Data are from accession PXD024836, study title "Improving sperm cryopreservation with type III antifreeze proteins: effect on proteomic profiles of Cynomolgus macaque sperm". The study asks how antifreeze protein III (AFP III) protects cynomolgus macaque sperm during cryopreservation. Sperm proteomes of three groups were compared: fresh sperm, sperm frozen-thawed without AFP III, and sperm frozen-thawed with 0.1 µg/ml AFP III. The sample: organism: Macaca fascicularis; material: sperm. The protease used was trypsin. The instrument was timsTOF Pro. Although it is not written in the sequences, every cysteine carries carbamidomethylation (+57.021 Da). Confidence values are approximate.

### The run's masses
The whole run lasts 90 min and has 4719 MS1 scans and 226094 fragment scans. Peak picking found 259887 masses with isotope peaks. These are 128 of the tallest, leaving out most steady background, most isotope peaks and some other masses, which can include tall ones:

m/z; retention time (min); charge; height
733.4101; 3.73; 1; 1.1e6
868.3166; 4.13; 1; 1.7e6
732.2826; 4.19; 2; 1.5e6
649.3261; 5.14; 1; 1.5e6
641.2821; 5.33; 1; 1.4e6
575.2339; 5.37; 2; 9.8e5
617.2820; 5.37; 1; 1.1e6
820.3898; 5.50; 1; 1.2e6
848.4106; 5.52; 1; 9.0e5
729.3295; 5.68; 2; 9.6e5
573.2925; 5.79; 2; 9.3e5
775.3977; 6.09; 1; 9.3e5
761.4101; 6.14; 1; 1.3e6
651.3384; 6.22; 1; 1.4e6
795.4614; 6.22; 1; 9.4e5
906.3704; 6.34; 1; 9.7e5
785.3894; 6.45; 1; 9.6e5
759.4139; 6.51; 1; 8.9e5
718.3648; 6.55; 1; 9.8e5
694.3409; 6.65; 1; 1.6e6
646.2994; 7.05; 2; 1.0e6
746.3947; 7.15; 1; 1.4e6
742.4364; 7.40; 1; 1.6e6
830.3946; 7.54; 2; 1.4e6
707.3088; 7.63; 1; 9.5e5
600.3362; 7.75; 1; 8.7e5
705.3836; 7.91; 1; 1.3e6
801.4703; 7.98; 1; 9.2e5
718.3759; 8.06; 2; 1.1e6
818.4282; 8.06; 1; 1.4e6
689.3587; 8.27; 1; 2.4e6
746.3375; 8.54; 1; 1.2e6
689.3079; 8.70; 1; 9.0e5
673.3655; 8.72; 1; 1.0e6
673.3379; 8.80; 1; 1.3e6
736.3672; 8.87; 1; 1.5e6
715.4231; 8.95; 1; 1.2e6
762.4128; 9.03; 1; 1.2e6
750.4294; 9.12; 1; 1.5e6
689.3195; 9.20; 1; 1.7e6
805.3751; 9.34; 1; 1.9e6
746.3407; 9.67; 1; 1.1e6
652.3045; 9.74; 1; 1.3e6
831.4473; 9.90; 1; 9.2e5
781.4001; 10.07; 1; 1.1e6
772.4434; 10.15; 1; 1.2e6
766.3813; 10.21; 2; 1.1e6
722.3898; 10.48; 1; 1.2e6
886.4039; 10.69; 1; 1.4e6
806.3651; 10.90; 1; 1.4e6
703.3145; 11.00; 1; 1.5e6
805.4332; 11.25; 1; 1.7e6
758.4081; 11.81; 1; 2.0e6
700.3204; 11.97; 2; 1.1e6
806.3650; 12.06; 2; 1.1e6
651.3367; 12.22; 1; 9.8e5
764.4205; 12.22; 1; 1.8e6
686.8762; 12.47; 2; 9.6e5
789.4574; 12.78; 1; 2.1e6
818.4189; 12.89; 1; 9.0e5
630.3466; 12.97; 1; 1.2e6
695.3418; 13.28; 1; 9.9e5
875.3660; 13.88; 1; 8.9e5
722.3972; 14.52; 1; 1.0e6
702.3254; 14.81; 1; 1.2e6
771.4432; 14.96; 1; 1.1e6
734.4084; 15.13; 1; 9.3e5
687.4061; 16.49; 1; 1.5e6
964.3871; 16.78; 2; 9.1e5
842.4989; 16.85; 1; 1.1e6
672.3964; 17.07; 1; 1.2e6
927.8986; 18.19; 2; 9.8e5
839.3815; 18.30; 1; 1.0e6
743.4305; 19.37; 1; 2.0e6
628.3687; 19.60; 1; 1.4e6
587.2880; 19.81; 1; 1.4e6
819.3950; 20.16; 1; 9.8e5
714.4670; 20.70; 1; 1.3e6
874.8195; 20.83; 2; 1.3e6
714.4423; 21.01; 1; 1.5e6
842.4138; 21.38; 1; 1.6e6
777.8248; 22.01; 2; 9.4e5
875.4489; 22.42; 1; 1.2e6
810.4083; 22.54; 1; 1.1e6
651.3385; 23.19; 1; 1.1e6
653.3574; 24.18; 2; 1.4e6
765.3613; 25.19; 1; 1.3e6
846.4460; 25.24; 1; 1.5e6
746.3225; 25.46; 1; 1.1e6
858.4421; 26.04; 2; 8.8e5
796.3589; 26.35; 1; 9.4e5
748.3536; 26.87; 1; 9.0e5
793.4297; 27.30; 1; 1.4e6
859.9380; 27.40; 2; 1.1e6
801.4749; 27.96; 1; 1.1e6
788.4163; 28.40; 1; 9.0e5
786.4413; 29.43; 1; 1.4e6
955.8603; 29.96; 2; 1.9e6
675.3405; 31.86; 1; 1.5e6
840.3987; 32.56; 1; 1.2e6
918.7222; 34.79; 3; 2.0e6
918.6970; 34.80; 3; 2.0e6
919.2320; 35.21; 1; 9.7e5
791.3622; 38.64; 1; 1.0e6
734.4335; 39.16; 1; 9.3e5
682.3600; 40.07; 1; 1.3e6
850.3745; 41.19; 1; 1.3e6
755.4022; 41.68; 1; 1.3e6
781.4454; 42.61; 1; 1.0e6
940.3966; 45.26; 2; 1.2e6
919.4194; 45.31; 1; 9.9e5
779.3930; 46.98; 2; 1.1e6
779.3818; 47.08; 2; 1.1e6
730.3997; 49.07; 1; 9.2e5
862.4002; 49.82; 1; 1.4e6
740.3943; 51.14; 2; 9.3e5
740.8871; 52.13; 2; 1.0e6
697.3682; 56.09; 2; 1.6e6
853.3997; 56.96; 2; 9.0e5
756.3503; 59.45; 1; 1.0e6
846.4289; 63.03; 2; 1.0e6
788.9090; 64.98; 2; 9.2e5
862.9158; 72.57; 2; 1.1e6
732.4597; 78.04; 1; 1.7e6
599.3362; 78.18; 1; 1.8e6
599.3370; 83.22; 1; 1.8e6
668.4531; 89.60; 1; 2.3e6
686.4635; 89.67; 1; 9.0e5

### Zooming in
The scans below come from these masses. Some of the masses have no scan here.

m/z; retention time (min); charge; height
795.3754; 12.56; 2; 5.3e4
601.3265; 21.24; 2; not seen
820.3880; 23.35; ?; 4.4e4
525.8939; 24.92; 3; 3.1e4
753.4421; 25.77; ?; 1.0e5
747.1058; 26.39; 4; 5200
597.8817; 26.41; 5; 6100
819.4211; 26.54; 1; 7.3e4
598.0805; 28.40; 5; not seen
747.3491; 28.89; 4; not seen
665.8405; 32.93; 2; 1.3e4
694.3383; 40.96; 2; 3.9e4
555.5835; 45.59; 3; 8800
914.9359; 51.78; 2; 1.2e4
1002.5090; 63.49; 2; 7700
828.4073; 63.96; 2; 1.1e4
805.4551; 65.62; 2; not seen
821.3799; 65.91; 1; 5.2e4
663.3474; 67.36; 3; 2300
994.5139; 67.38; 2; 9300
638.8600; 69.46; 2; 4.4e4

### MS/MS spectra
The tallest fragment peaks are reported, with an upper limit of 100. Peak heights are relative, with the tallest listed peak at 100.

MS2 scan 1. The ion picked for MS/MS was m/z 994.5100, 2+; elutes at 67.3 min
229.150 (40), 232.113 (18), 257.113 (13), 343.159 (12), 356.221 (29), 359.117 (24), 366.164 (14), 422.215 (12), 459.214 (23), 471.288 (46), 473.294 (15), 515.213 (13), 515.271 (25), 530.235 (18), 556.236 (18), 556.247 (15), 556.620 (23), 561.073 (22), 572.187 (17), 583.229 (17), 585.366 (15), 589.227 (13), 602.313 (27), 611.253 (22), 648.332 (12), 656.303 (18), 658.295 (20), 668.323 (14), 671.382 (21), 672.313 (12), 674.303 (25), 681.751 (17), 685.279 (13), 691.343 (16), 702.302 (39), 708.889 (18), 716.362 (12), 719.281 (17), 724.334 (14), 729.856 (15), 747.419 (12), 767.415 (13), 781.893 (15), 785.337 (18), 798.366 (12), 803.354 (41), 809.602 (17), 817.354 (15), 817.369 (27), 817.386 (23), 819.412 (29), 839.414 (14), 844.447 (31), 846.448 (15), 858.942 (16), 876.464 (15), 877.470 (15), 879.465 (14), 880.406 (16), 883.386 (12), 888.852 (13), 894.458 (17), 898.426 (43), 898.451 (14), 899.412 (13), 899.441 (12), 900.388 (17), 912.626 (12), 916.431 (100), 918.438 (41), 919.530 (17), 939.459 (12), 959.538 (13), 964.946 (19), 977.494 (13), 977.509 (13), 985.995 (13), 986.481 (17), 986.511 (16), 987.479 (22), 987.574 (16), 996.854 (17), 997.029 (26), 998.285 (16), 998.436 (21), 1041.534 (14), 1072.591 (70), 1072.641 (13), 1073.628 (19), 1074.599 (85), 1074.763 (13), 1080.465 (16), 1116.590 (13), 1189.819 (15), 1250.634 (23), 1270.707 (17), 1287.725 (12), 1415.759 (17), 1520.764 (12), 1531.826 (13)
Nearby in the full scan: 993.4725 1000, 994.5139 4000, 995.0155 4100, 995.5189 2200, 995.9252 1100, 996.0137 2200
Putative peptide: VMIDNETLPVEYLGGKPL, 90%
Identified fragments:
- y2, 229.150
- y5, 471.288
- y7, 747.419
- y8, 876.464
- y10, 1072.591
- y13, 1415.759
- y16^2, 879.465
- b4, 459.214
- b6, 702.302
- b7, 803.354
- b8, 916.431
- b5-NH3, 556.236
- b6-NH3, 685.279
- b7-H2O, 785.337
- b8-H2O, 898.426
- b8-NH3, 899.412
- prec-NH3^2, 985.995
- int IDN, 343.159
- int DNE, 359.117
- int PVEYL, 602.313
- y8 iso1, 877.470

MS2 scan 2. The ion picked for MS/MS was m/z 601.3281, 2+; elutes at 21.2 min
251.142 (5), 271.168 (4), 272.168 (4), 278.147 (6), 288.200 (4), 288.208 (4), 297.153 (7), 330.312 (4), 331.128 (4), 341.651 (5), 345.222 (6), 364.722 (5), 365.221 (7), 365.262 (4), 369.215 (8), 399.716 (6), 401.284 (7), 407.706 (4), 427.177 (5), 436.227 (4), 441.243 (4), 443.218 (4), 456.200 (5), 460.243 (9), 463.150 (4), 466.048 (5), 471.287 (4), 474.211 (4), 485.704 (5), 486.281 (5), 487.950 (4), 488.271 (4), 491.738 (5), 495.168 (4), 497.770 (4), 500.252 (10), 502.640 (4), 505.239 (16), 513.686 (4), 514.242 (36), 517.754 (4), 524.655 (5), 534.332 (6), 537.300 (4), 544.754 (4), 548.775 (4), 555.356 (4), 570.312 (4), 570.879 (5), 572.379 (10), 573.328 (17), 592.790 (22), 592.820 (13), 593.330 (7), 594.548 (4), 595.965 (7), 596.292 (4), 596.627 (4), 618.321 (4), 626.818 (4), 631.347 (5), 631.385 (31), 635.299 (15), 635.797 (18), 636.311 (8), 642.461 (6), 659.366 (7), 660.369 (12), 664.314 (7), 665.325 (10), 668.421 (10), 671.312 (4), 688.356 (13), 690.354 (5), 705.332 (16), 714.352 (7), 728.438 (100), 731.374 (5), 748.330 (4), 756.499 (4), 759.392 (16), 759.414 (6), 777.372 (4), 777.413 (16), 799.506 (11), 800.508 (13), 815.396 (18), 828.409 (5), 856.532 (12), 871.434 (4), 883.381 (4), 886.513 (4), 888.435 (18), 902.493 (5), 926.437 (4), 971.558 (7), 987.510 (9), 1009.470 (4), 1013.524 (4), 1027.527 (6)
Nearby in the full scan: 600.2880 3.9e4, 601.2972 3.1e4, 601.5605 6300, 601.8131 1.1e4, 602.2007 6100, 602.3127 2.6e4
Putative peptide: ETDKPPFVIR, 99%
Identified fragments:
- y2, 288.200
- y4, 534.332
- y5, 631.385
- y6, 728.438
- y6^2, 364.722
- y7, 856.532
- y8, 971.558
- y8^2, 486.281
- b4, 474.211
- b9, 1027.527
- b4-H2O, 456.200
- int PPFV, 441.243

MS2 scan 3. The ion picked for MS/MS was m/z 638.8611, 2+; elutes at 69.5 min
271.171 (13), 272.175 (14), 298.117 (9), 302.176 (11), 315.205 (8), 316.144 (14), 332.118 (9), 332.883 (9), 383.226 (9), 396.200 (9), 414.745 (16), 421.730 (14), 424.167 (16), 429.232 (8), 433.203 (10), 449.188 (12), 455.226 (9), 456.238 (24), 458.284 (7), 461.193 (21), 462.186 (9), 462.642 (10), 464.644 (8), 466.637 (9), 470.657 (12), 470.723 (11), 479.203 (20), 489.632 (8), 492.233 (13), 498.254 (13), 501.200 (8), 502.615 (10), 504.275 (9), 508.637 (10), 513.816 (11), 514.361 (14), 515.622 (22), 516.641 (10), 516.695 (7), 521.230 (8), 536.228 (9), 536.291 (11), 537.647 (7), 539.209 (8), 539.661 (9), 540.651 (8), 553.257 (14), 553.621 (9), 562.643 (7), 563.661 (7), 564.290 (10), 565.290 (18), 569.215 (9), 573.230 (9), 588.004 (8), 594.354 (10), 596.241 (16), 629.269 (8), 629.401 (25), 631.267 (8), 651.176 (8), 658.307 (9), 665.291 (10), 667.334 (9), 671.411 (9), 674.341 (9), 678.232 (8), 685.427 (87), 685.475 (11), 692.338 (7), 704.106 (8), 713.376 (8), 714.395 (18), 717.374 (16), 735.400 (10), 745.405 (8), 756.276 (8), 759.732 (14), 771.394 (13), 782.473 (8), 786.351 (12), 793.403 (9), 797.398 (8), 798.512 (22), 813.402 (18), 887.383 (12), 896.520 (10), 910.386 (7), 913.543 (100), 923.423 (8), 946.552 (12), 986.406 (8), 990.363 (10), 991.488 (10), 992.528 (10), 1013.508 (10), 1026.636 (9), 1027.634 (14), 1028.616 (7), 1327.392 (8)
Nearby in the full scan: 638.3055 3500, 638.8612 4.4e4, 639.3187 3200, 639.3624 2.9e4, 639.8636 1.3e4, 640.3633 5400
Putative peptide: YSLDIGNLLLR, 99%
Identified fragments:
- y4, 514.361
- y6, 685.427
- y7, 798.512
- y8, 913.543
- y9, 1026.636
- y9^2, 513.816
- b4, 479.203
- y2-NH3, 271.171
- y8-NH3, 896.520
- b4-H2O, 461.193
- int SLDI, 429.232

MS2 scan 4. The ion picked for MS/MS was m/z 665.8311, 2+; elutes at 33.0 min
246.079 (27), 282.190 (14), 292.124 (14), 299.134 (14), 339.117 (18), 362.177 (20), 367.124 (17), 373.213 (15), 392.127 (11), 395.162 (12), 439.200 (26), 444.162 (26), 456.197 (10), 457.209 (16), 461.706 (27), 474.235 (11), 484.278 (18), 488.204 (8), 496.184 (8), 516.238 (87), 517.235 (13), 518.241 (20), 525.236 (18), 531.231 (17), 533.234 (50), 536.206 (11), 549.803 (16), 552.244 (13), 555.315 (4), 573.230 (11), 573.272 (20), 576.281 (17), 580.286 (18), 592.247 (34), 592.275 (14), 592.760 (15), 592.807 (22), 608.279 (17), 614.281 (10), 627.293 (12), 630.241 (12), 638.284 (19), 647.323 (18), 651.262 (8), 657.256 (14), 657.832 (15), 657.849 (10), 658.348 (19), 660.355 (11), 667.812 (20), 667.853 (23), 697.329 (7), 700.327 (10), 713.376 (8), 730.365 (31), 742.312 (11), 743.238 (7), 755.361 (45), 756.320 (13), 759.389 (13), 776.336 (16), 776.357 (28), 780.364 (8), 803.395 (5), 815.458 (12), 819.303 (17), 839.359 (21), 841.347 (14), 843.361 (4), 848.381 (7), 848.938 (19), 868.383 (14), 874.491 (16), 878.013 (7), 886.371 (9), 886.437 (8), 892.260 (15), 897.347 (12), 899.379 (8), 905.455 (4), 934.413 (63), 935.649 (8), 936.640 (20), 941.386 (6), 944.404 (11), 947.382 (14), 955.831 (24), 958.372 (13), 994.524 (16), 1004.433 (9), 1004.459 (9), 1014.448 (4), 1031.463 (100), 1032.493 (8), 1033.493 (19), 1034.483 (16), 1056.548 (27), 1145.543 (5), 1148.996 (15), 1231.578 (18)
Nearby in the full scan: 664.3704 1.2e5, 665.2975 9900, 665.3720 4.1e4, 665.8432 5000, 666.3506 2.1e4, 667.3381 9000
Putative peptide: VSLPSAEAWNEK, 99%
Identified fragments:
- y4, 576.281
- y5, 647.323
- y6, 776.357
- y8, 934.413
- y9, 1031.463
- y9^2, 516.238
- y11, 1231.578
- b5, 484.278
- b6, 555.315
- y9-NH3, 1014.448

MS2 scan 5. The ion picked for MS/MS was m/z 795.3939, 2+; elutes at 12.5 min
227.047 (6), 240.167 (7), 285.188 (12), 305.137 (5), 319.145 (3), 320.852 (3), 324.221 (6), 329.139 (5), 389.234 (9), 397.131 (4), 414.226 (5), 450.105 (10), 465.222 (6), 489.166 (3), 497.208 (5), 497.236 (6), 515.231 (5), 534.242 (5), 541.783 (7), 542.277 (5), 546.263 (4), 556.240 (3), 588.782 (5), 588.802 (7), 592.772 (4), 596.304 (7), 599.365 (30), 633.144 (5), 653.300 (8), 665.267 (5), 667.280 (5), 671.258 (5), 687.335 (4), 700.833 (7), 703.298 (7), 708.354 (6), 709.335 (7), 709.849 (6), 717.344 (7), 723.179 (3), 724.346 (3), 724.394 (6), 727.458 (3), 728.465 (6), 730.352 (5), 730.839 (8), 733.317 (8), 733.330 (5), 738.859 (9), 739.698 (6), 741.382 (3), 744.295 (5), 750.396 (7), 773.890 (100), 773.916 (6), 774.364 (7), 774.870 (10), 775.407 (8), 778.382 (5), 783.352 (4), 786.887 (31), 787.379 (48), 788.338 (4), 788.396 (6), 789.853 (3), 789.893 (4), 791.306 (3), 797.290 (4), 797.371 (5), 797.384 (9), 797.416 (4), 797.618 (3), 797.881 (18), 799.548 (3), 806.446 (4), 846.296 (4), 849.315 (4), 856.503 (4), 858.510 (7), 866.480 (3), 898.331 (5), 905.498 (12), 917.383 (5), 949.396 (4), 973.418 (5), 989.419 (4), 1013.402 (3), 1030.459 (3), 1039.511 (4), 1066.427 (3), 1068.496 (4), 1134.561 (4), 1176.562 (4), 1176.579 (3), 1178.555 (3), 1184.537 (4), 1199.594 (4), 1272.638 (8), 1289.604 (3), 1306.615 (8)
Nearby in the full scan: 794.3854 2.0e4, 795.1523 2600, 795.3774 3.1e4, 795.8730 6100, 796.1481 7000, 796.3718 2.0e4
Putative peptide: LK[Carbamyl]ECCEKPLLEK, 90%
Identified fragments:
- y3, 389.234
- y5, 599.365
- y6, 727.458
- y7, 856.503
- y9, 1176.579
- y9^2, 588.782
- y10^2, 653.300
- y11^2, 738.859
- b2, 285.188
- b3, 414.226
- y11-NH3^2, 730.352
- b4-H2O, 556.240
- b6-NH3, 846.296
- b7-H2O, 973.418
- b9-NH3, 1184.537
- b9-NH3^2, 592.772
- prec-NH3^2, 786.887

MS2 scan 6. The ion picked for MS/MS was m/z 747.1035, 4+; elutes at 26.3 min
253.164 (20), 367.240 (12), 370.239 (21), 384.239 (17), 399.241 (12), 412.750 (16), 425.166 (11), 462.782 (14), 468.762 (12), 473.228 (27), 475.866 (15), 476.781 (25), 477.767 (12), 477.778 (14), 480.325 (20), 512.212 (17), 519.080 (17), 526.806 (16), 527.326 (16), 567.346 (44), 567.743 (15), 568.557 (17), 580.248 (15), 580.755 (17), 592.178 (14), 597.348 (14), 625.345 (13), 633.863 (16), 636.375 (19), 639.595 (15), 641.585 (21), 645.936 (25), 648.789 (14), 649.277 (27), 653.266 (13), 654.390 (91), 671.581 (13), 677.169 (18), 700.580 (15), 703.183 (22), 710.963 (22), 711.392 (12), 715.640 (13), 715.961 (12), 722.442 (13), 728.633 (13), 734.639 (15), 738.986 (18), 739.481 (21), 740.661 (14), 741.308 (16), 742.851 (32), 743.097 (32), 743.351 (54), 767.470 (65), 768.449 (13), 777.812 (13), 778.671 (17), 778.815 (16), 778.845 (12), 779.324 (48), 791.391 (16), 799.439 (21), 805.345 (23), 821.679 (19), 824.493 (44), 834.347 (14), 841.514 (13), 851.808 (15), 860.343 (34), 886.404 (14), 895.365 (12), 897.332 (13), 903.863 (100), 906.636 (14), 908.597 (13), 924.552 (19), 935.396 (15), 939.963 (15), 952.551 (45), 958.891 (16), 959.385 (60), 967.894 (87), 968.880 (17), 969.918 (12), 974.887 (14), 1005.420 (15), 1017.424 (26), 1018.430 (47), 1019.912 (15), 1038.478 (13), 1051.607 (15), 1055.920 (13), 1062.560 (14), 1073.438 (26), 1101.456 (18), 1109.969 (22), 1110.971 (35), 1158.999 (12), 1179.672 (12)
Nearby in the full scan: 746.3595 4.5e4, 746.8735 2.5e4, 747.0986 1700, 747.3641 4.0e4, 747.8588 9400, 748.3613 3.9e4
Putative peptide: IRPISSIGQVQSYMEHHCNNSTDRR, 99%
Identified fragments:
- y9^2, 580.248
- y10^2, 648.789
- y11^3, 475.866
- y12^2, 778.815
- y13^2, 860.343
- y14^2, 903.863
- y15^2, 967.894
- y16^2, 1017.424
- y18^2, 1109.969
- b3, 367.240
- b4, 480.325
- b5, 567.346
- b6, 654.390
- b7, 767.470
- b7^2, 384.239
- b8, 824.493
- b8^2, 412.750
- b9, 952.551
- b9^2, 476.781
- b10, 1051.607
- b11, 1179.672
- b12^2, 633.863
- y8-NH3, 1005.420
- y14-NH3^2, 895.365
- y15-H2O^2, 958.891
- y15-NH3^2, 959.385
- y18-NH3^2, 1101.456
- b2-NH3, 253.164
- b6-H2O, 636.375
- b12-NH3^2, 625.345
- a7, 739.481
- a9, 924.552
- prec-NH3^4, 742.851
- prec-NH3^4 iso1, 743.097
- prec-NH3^4 iso2, 743.351

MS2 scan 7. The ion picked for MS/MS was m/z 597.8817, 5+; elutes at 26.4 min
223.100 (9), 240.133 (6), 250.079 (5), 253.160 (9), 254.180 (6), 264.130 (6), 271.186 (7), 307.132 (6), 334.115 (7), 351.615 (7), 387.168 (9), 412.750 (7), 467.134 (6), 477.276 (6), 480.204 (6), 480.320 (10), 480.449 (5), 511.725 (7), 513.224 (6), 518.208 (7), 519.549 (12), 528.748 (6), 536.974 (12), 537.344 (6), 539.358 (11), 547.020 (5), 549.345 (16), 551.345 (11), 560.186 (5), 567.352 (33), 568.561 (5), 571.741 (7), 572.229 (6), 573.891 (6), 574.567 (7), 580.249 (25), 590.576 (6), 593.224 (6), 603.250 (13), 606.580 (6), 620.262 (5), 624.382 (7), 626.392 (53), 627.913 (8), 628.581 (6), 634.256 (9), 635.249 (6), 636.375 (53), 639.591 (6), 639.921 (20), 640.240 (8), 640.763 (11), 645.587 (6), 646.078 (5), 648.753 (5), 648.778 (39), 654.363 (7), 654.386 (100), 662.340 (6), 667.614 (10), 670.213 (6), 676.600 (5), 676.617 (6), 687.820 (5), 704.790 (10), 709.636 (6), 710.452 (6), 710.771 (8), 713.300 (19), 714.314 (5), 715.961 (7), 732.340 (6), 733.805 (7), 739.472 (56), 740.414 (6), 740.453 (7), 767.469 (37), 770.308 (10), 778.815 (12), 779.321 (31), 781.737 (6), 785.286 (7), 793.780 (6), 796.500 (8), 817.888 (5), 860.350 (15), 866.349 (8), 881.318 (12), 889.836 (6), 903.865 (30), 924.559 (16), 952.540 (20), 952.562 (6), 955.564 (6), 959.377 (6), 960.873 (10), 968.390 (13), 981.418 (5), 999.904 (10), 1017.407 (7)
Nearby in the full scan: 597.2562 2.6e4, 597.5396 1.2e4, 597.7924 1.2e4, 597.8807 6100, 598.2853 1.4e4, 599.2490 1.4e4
Same neutral mass as scan 6, at another charge and at about the same time. Recurring here: that scan's b7, b8^2, b9, y9^2, y10^2, y12^2, y13^2 and y14^2.
Putative peptide: IRPISSIGQVQSYMEHHCNNSTDRR, 99%
Identified fragments:
- y8^2, 511.725
- y9^2, 580.249
- y9^3, 387.168
- y10^2, 648.778
- y11^2, 713.300
- y12^2, 778.815
- y12^3, 519.549
- y13^2, 860.350
- y14^2, 903.865
- b4, 480.320
- b5, 567.352
- b6, 654.386
- b7, 767.469
- b8^2, 412.750
- b9, 952.540
- y9-NH3^2, 571.741
- y11-NH3^2, 704.790
- y12-NH3^2, 770.308
- y15-NH3^2, 959.377
- b2-NH3, 253.160
- b5-H2O, 549.345
- b6-H2O, 636.375
- a5, 539.358
- a6, 626.392
- a7, 739.472
- a9, 924.559

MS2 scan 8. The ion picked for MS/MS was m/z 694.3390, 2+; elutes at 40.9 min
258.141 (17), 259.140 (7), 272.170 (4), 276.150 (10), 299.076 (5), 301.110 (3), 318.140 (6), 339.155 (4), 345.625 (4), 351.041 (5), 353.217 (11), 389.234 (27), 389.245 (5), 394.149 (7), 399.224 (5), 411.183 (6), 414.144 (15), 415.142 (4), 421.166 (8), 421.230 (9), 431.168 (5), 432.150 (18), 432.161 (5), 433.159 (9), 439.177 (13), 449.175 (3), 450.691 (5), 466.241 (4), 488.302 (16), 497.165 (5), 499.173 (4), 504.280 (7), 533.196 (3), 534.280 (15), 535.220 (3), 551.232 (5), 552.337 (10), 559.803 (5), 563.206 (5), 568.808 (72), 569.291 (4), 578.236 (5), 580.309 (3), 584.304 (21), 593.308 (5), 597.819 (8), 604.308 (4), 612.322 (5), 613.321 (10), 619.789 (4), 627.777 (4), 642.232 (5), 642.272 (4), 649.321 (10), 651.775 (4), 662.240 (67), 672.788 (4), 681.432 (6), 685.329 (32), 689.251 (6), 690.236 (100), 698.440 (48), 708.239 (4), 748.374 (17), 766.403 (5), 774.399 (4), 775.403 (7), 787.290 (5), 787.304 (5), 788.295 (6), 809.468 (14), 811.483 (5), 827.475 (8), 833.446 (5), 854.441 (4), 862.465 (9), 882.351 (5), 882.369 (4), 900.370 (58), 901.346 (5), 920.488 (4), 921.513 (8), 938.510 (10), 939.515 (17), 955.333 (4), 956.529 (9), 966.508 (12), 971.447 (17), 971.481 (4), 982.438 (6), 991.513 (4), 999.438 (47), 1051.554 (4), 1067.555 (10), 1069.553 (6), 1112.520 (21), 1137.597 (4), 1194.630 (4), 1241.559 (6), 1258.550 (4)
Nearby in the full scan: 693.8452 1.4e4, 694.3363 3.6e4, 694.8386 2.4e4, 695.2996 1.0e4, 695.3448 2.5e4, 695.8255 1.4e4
Putative peptide: unassigned

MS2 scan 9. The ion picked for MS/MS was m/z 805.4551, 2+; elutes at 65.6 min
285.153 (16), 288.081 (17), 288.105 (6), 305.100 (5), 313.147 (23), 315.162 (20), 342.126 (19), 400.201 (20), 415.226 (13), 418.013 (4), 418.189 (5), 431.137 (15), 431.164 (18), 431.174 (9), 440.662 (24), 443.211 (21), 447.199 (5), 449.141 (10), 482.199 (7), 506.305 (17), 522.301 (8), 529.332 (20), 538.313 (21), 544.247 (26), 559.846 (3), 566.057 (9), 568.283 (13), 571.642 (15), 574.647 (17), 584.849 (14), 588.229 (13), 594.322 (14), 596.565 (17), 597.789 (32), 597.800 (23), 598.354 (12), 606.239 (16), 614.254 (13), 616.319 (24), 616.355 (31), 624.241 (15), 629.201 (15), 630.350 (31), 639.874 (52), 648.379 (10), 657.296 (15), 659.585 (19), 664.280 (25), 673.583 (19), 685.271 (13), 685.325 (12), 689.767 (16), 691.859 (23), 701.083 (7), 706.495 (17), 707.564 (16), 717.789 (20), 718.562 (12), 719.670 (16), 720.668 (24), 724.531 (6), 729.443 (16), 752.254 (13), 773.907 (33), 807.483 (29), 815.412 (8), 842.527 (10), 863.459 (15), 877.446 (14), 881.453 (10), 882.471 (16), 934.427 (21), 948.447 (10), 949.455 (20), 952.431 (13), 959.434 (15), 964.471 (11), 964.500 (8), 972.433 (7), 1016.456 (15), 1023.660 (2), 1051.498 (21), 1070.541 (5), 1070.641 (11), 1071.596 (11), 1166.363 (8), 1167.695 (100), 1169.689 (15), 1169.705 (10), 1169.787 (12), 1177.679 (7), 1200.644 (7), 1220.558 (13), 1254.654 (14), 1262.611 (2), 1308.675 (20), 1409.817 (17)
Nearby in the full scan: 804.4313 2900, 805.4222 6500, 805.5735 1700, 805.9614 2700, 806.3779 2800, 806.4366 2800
Putative peptide: SGGIQPDLLISLTAPK, 90%
Identified fragments:
- y5, 529.332
- y6, 616.355
- y7, 729.443
- y8, 842.527
- y10, 1070.641
- y11, 1167.695
- y12^2, 648.379
- b4, 315.162
- b9, 881.453
- y6-H2O, 598.354
- y12-NH3^2, 639.874
- b9-H2O, 863.459

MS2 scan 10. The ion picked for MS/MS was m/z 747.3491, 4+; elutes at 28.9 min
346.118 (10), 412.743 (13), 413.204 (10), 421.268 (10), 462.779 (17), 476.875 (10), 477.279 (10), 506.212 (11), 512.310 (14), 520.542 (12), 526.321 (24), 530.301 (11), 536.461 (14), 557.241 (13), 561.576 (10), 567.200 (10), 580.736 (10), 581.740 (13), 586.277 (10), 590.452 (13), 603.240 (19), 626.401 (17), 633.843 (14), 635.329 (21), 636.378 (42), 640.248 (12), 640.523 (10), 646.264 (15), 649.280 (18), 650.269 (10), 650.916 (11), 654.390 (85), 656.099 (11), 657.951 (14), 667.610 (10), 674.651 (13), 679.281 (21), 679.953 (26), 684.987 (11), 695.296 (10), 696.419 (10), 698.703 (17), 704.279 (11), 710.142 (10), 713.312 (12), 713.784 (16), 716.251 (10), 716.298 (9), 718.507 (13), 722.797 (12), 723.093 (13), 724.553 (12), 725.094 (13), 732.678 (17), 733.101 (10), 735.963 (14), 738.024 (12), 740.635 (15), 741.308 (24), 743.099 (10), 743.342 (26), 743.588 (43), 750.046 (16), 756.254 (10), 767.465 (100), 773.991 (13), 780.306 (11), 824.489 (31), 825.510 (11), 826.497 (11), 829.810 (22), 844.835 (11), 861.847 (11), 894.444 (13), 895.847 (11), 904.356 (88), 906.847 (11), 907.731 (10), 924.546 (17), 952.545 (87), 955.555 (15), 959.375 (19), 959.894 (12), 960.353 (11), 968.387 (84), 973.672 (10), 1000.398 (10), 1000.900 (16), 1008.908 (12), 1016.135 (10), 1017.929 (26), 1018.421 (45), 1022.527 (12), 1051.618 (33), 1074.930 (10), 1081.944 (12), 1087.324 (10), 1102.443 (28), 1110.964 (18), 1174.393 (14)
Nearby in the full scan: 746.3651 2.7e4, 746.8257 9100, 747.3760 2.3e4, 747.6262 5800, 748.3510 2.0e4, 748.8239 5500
Putative peptide: IRPISSIGQVQSYMEHHCNN[Deamidated]STDRR, 40% / IRPISSIGQVQSYMEHHCN[Deamidated]NSTDRR, 40%
The peaks do not settle the modification site.
Identified fragments, assuming the first:
- y9^2, 580.736
- y10^2, 649.280
- y11^2, 713.784
- y14^2, 904.356
- y14^3, 603.240
- y15^2, 968.387
- y16^2, 1017.929
- y17^2, 1081.944
- y18^3, 740.635
- b6, 654.390
- b7, 767.465
- b8, 824.489
- b8^2, 412.743
- b9, 952.545
- b10, 1051.618
- b10^2, 526.321
- b12^2, 633.843
- y14-NH3^2, 895.847
- y15-H2O^2, 959.375
- y15-NH3^2, 959.894
- y16-H2O^2, 1008.908
- b6-H2O, 636.378
- a9, 924.546
- prec-NH3^4, 743.099

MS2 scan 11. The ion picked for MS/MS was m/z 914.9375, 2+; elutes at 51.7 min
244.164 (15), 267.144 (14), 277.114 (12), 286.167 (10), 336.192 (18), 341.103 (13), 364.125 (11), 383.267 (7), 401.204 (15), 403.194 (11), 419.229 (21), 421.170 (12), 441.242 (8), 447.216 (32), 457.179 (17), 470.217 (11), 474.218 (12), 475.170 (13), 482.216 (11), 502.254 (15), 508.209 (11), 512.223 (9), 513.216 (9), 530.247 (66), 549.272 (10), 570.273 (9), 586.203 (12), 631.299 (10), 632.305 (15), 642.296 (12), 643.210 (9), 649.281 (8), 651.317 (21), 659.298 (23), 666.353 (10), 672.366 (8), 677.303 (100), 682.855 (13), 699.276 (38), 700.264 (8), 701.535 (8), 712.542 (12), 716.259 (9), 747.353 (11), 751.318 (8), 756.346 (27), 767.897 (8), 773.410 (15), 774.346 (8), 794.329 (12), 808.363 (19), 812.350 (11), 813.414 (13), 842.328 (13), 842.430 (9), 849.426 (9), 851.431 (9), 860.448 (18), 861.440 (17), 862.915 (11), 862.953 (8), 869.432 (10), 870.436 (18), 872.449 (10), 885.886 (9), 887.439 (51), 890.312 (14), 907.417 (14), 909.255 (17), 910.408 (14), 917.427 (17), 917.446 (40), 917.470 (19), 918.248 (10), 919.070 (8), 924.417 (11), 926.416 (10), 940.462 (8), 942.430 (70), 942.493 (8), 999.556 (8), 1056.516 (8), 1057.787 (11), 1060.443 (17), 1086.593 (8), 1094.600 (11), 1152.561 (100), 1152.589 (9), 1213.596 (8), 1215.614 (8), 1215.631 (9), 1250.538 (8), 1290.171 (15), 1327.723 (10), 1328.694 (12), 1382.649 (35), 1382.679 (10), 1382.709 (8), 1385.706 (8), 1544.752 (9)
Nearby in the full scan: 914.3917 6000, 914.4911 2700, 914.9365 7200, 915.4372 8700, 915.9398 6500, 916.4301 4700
Putative peptide: FGIETEPIPEDIEDPK, 90%
Identified fragments:
- y2, 244.164
- y8, 942.430
- y10, 1152.589
- y12, 1382.679
- y13^2, 756.346
- b4, 447.216
- b6, 677.303
- b7, 774.346
- b8, 887.439
- y4-H2O, 470.217
- y8-H2O, 924.417
- y11-H2O^2, 632.305
- y13-H2O^2, 747.353
- b5-H2O, 530.247
- b6-H2O, 659.298
- b8-H2O, 869.432
- int PEDIED, 699.276

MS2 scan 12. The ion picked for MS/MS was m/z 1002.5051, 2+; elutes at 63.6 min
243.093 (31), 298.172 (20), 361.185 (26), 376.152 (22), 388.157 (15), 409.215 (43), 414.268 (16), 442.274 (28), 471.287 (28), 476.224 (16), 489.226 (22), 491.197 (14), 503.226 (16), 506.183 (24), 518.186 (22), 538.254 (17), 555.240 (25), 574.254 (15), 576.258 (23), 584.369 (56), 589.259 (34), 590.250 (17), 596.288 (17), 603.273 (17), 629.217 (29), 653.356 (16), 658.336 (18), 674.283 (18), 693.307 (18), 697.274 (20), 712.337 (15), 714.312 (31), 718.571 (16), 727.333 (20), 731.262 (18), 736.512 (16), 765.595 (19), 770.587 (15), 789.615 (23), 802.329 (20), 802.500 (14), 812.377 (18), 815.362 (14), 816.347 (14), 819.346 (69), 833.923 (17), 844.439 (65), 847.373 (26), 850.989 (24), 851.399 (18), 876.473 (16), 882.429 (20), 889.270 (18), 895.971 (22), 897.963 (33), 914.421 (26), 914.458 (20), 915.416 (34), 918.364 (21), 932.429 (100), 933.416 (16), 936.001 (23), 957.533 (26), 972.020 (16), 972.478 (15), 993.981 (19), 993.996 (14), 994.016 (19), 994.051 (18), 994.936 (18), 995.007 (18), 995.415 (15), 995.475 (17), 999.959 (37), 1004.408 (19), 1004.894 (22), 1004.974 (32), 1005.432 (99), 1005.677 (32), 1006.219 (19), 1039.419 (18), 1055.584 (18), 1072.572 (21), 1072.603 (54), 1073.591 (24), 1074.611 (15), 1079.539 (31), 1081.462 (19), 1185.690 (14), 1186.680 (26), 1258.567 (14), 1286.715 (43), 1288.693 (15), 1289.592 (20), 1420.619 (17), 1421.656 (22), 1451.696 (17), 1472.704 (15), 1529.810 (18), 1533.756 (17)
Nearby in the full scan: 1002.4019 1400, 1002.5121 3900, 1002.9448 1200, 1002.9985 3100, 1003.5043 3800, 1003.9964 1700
Compared with scan 1, the neutral mass is about 15.99 Da heavier. Recurring here: scan 1's y5, y8 and y10. Moved by the same mass: scan 1's b7 to 819.346, b8 to 932.429.
Putative peptide: VM[Oxidation]IDNETLPVEYLGGKPL, 99%
Identified fragments:
- y4, 414.268
- y5, 471.287
- y6, 584.369
- y8, 876.473
- y10, 1072.603
- y11, 1185.690
- y12, 1286.715
- y14, 1529.810
- b5, 589.259
- b7, 819.346
- b8, 932.429
- b13, 1533.756
- y9-H2O, 957.533
- y10-NH3, 1055.584
- b7-NH3, 802.329
- b8-H2O, 914.421
- b8-NH3, 915.416
- prec-NH3^2, 993.996
- int M[Oxidation]ID, 376.152
- int PVEY, 489.226

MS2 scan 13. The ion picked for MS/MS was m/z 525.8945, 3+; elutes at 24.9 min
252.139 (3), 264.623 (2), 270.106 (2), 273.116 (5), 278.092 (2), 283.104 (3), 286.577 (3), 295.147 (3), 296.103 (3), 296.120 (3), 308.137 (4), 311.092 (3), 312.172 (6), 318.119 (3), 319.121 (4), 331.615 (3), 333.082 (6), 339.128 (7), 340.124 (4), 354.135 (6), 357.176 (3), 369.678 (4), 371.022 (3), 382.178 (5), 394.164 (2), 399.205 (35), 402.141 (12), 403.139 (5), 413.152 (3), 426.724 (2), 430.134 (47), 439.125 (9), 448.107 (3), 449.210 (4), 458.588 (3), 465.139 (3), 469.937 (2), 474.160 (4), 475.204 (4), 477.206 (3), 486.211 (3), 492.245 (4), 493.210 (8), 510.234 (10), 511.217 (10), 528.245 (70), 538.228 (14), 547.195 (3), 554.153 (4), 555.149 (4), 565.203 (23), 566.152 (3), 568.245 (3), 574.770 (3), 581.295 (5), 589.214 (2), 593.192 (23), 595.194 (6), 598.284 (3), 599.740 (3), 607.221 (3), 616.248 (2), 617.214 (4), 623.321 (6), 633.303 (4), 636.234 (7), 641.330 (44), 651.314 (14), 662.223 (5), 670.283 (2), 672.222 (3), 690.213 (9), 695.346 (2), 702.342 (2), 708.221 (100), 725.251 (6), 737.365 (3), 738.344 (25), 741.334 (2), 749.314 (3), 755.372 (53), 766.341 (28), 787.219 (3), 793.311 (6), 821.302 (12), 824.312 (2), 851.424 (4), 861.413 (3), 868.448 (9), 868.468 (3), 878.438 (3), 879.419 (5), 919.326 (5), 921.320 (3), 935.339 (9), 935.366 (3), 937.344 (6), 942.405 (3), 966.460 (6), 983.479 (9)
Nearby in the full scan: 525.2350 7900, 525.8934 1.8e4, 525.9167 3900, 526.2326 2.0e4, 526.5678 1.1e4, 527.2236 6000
Putative peptide: PGDCYDINLESHR, 99%
Identified fragments:
- y2, 312.172
- y3, 399.205
- y4, 528.245
- y4^2, 264.623
- y5, 641.330
- y6, 755.372
- y7, 868.448
- y8, 983.479
- y8^2, 492.245
- b3, 270.106
- b4, 430.134
- b5, 593.192
- b6, 708.221
- b7, 821.302
- b8, 935.339
- y2-NH3, 295.147
- y3-NH3, 382.178
- y4-H2O, 510.234
- y4-NH3, 511.217
- y5-H2O, 623.321
- y6-H2O, 737.365
- y6-NH3, 738.344
- y6-NH3^2, 369.678
- y7-NH3, 851.424
- y8-NH3, 966.460
- b6-H2O, 690.213
- a4, 402.141
- a5, 565.203
- a7, 793.311
- int GDC, 333.082
- int ESH, 354.135
- int NLE, 357.176
- int DCY, 439.125
- int DCYD, 554.153

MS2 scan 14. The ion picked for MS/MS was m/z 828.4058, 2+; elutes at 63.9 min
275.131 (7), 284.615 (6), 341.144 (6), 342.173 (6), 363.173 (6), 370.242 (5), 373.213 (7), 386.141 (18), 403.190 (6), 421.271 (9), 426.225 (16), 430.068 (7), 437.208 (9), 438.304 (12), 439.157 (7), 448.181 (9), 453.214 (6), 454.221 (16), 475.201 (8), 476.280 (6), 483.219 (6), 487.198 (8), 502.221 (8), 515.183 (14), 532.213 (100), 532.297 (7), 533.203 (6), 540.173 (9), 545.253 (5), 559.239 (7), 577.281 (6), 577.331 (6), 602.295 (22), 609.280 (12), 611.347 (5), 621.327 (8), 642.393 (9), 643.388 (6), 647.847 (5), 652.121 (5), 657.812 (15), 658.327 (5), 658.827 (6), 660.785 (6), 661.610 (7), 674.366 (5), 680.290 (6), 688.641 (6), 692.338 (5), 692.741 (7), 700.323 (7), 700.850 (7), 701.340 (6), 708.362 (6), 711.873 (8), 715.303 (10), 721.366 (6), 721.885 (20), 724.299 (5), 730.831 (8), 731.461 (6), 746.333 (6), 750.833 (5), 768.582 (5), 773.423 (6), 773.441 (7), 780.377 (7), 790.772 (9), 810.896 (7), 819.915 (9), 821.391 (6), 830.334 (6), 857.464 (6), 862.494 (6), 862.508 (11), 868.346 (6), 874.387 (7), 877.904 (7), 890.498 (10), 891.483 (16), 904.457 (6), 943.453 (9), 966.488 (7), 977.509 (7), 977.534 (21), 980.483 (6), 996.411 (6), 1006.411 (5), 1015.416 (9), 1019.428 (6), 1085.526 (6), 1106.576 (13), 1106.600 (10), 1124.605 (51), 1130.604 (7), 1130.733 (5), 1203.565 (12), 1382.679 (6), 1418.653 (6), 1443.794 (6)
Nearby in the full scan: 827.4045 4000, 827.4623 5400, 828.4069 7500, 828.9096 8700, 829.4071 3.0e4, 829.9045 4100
Putative peptide: KLPVGFTFSFPCQQ, 99%
Identified fragments:
- y2, 275.131
- y4, 532.213
- b4, 438.304
- b6, 642.393
- b8, 890.498
- b9, 977.534
- b10, 1124.605
- y4-NH3, 515.183
- y8-H2O, 996.411
- b4-NH3, 421.271
- b10-H2O, 1106.600
- a8, 862.508
- int FTFS, 483.219

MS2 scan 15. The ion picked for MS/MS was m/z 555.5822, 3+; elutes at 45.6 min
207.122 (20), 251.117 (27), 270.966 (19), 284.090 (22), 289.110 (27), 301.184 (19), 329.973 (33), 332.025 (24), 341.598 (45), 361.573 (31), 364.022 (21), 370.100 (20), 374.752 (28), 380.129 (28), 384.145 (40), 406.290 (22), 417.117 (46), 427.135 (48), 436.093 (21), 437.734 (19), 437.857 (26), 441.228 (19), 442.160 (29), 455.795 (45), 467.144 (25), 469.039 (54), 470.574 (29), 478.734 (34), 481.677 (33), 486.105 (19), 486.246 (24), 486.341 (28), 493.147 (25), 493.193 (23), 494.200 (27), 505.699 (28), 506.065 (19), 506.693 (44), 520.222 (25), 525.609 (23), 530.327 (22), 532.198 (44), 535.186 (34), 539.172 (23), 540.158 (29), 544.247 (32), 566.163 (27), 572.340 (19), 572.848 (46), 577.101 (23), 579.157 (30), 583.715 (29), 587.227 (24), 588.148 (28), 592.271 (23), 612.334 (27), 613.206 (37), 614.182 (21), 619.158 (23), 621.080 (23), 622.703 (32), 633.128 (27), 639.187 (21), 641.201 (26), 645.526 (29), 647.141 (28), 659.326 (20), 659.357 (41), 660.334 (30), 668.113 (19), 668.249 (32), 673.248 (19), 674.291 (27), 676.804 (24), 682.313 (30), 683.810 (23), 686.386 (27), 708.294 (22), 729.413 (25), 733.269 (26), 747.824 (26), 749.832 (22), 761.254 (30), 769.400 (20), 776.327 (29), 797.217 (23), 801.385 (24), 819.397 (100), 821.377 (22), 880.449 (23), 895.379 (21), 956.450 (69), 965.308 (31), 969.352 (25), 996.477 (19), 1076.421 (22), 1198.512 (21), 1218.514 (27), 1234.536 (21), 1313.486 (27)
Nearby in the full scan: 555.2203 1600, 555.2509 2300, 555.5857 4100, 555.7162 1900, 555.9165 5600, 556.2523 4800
Putative peptide: LGMFEMHCEELIR, 90%
Identified fragments:
- y4, 530.327
- y5, 659.357
- y6, 819.397
- y7, 956.450
- y7^2, 478.734
- y8^2, 544.247
- y10^2, 682.313
- y11^2, 747.824
- y12^2, 776.327
- y6-H2O, 801.385
- y9-H2O, 1198.512

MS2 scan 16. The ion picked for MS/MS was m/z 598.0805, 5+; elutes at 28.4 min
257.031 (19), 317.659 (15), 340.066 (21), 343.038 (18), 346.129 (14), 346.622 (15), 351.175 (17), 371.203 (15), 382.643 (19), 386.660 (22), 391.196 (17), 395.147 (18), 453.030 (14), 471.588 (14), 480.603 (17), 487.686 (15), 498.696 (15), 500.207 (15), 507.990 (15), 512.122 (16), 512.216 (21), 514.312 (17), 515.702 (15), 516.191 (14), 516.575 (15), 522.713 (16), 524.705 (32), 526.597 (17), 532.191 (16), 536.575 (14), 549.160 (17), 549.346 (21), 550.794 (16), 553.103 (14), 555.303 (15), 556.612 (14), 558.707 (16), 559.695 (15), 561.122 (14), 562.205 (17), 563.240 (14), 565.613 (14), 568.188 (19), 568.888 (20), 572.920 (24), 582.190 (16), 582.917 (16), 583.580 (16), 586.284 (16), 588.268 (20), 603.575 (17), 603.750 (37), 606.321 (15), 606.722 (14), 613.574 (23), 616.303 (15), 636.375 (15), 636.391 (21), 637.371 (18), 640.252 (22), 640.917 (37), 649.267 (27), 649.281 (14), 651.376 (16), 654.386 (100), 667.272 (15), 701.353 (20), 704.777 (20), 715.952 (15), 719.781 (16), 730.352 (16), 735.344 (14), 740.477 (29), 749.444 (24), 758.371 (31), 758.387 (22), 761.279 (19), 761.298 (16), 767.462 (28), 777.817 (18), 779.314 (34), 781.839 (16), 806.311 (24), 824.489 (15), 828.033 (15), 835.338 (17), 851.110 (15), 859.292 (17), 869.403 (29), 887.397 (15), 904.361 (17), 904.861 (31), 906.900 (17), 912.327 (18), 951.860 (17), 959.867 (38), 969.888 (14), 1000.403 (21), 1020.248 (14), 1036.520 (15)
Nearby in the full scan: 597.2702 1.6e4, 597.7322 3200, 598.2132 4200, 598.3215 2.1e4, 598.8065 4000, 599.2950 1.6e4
Putative peptide: IRPISSIGQVQSYMEHHCNN[Deamidated]STDRR, 35% / IRPISSIGQVQSYMEHHCN[Deamidated]NSTDRR, 30%
The peaks do not settle the modification site.
Identified fragments, assuming the first:
- y5^2, 317.659
- y8^2, 512.216
- y10^2, 649.281
- y12^2, 779.314
- y14^2, 904.361
- b6, 654.386
- b7, 767.462
- b8, 824.489
- y5-H2O, 616.303
- y11-H2O^2, 704.777
- y15-NH3^2, 959.867
- b5-H2O, 549.346
- b6-H2O, 636.375
- b6-NH3, 637.371
- y14^2 iso1, 904.861

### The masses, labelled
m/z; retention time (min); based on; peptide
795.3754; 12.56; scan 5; LK[Carbamyl]ECCEKPLLEK
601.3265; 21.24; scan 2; ETDKPPFVIR
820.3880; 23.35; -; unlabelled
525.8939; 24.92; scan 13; PGDCYDINLESHR
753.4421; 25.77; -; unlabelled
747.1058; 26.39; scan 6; IRPISSIGQVQSYMEHHCNNSTDRR
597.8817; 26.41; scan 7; IRPISSIGQVQSYMEHHCNNSTDRR
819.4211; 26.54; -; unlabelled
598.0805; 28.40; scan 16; IRPISSIGQVQSYMEHHCNN[Deamidated]STDRR (only a guess)
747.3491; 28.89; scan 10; IRPISSIGQVQSYMEHHCNN[Deamidated]STDRR (site uncertain)
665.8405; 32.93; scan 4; VSLPSAEAWNEK
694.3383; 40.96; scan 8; unlabelled
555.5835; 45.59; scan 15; LGMFEMHCEELIR
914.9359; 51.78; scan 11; FGIETEPIPEDIEDPK
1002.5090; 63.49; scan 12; VM[Oxidation]IDNETLPVEYLGGKPL
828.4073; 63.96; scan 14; KLPVGFTFSFPCQQ
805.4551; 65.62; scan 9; SGGIQPDLLISLTAPK
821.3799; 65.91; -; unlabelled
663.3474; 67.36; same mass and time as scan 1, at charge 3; VMIDNETLPVEYLGGKPL
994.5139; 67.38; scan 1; VMIDNETLPVEYLGGKPL
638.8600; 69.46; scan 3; YSLDIGNLLLR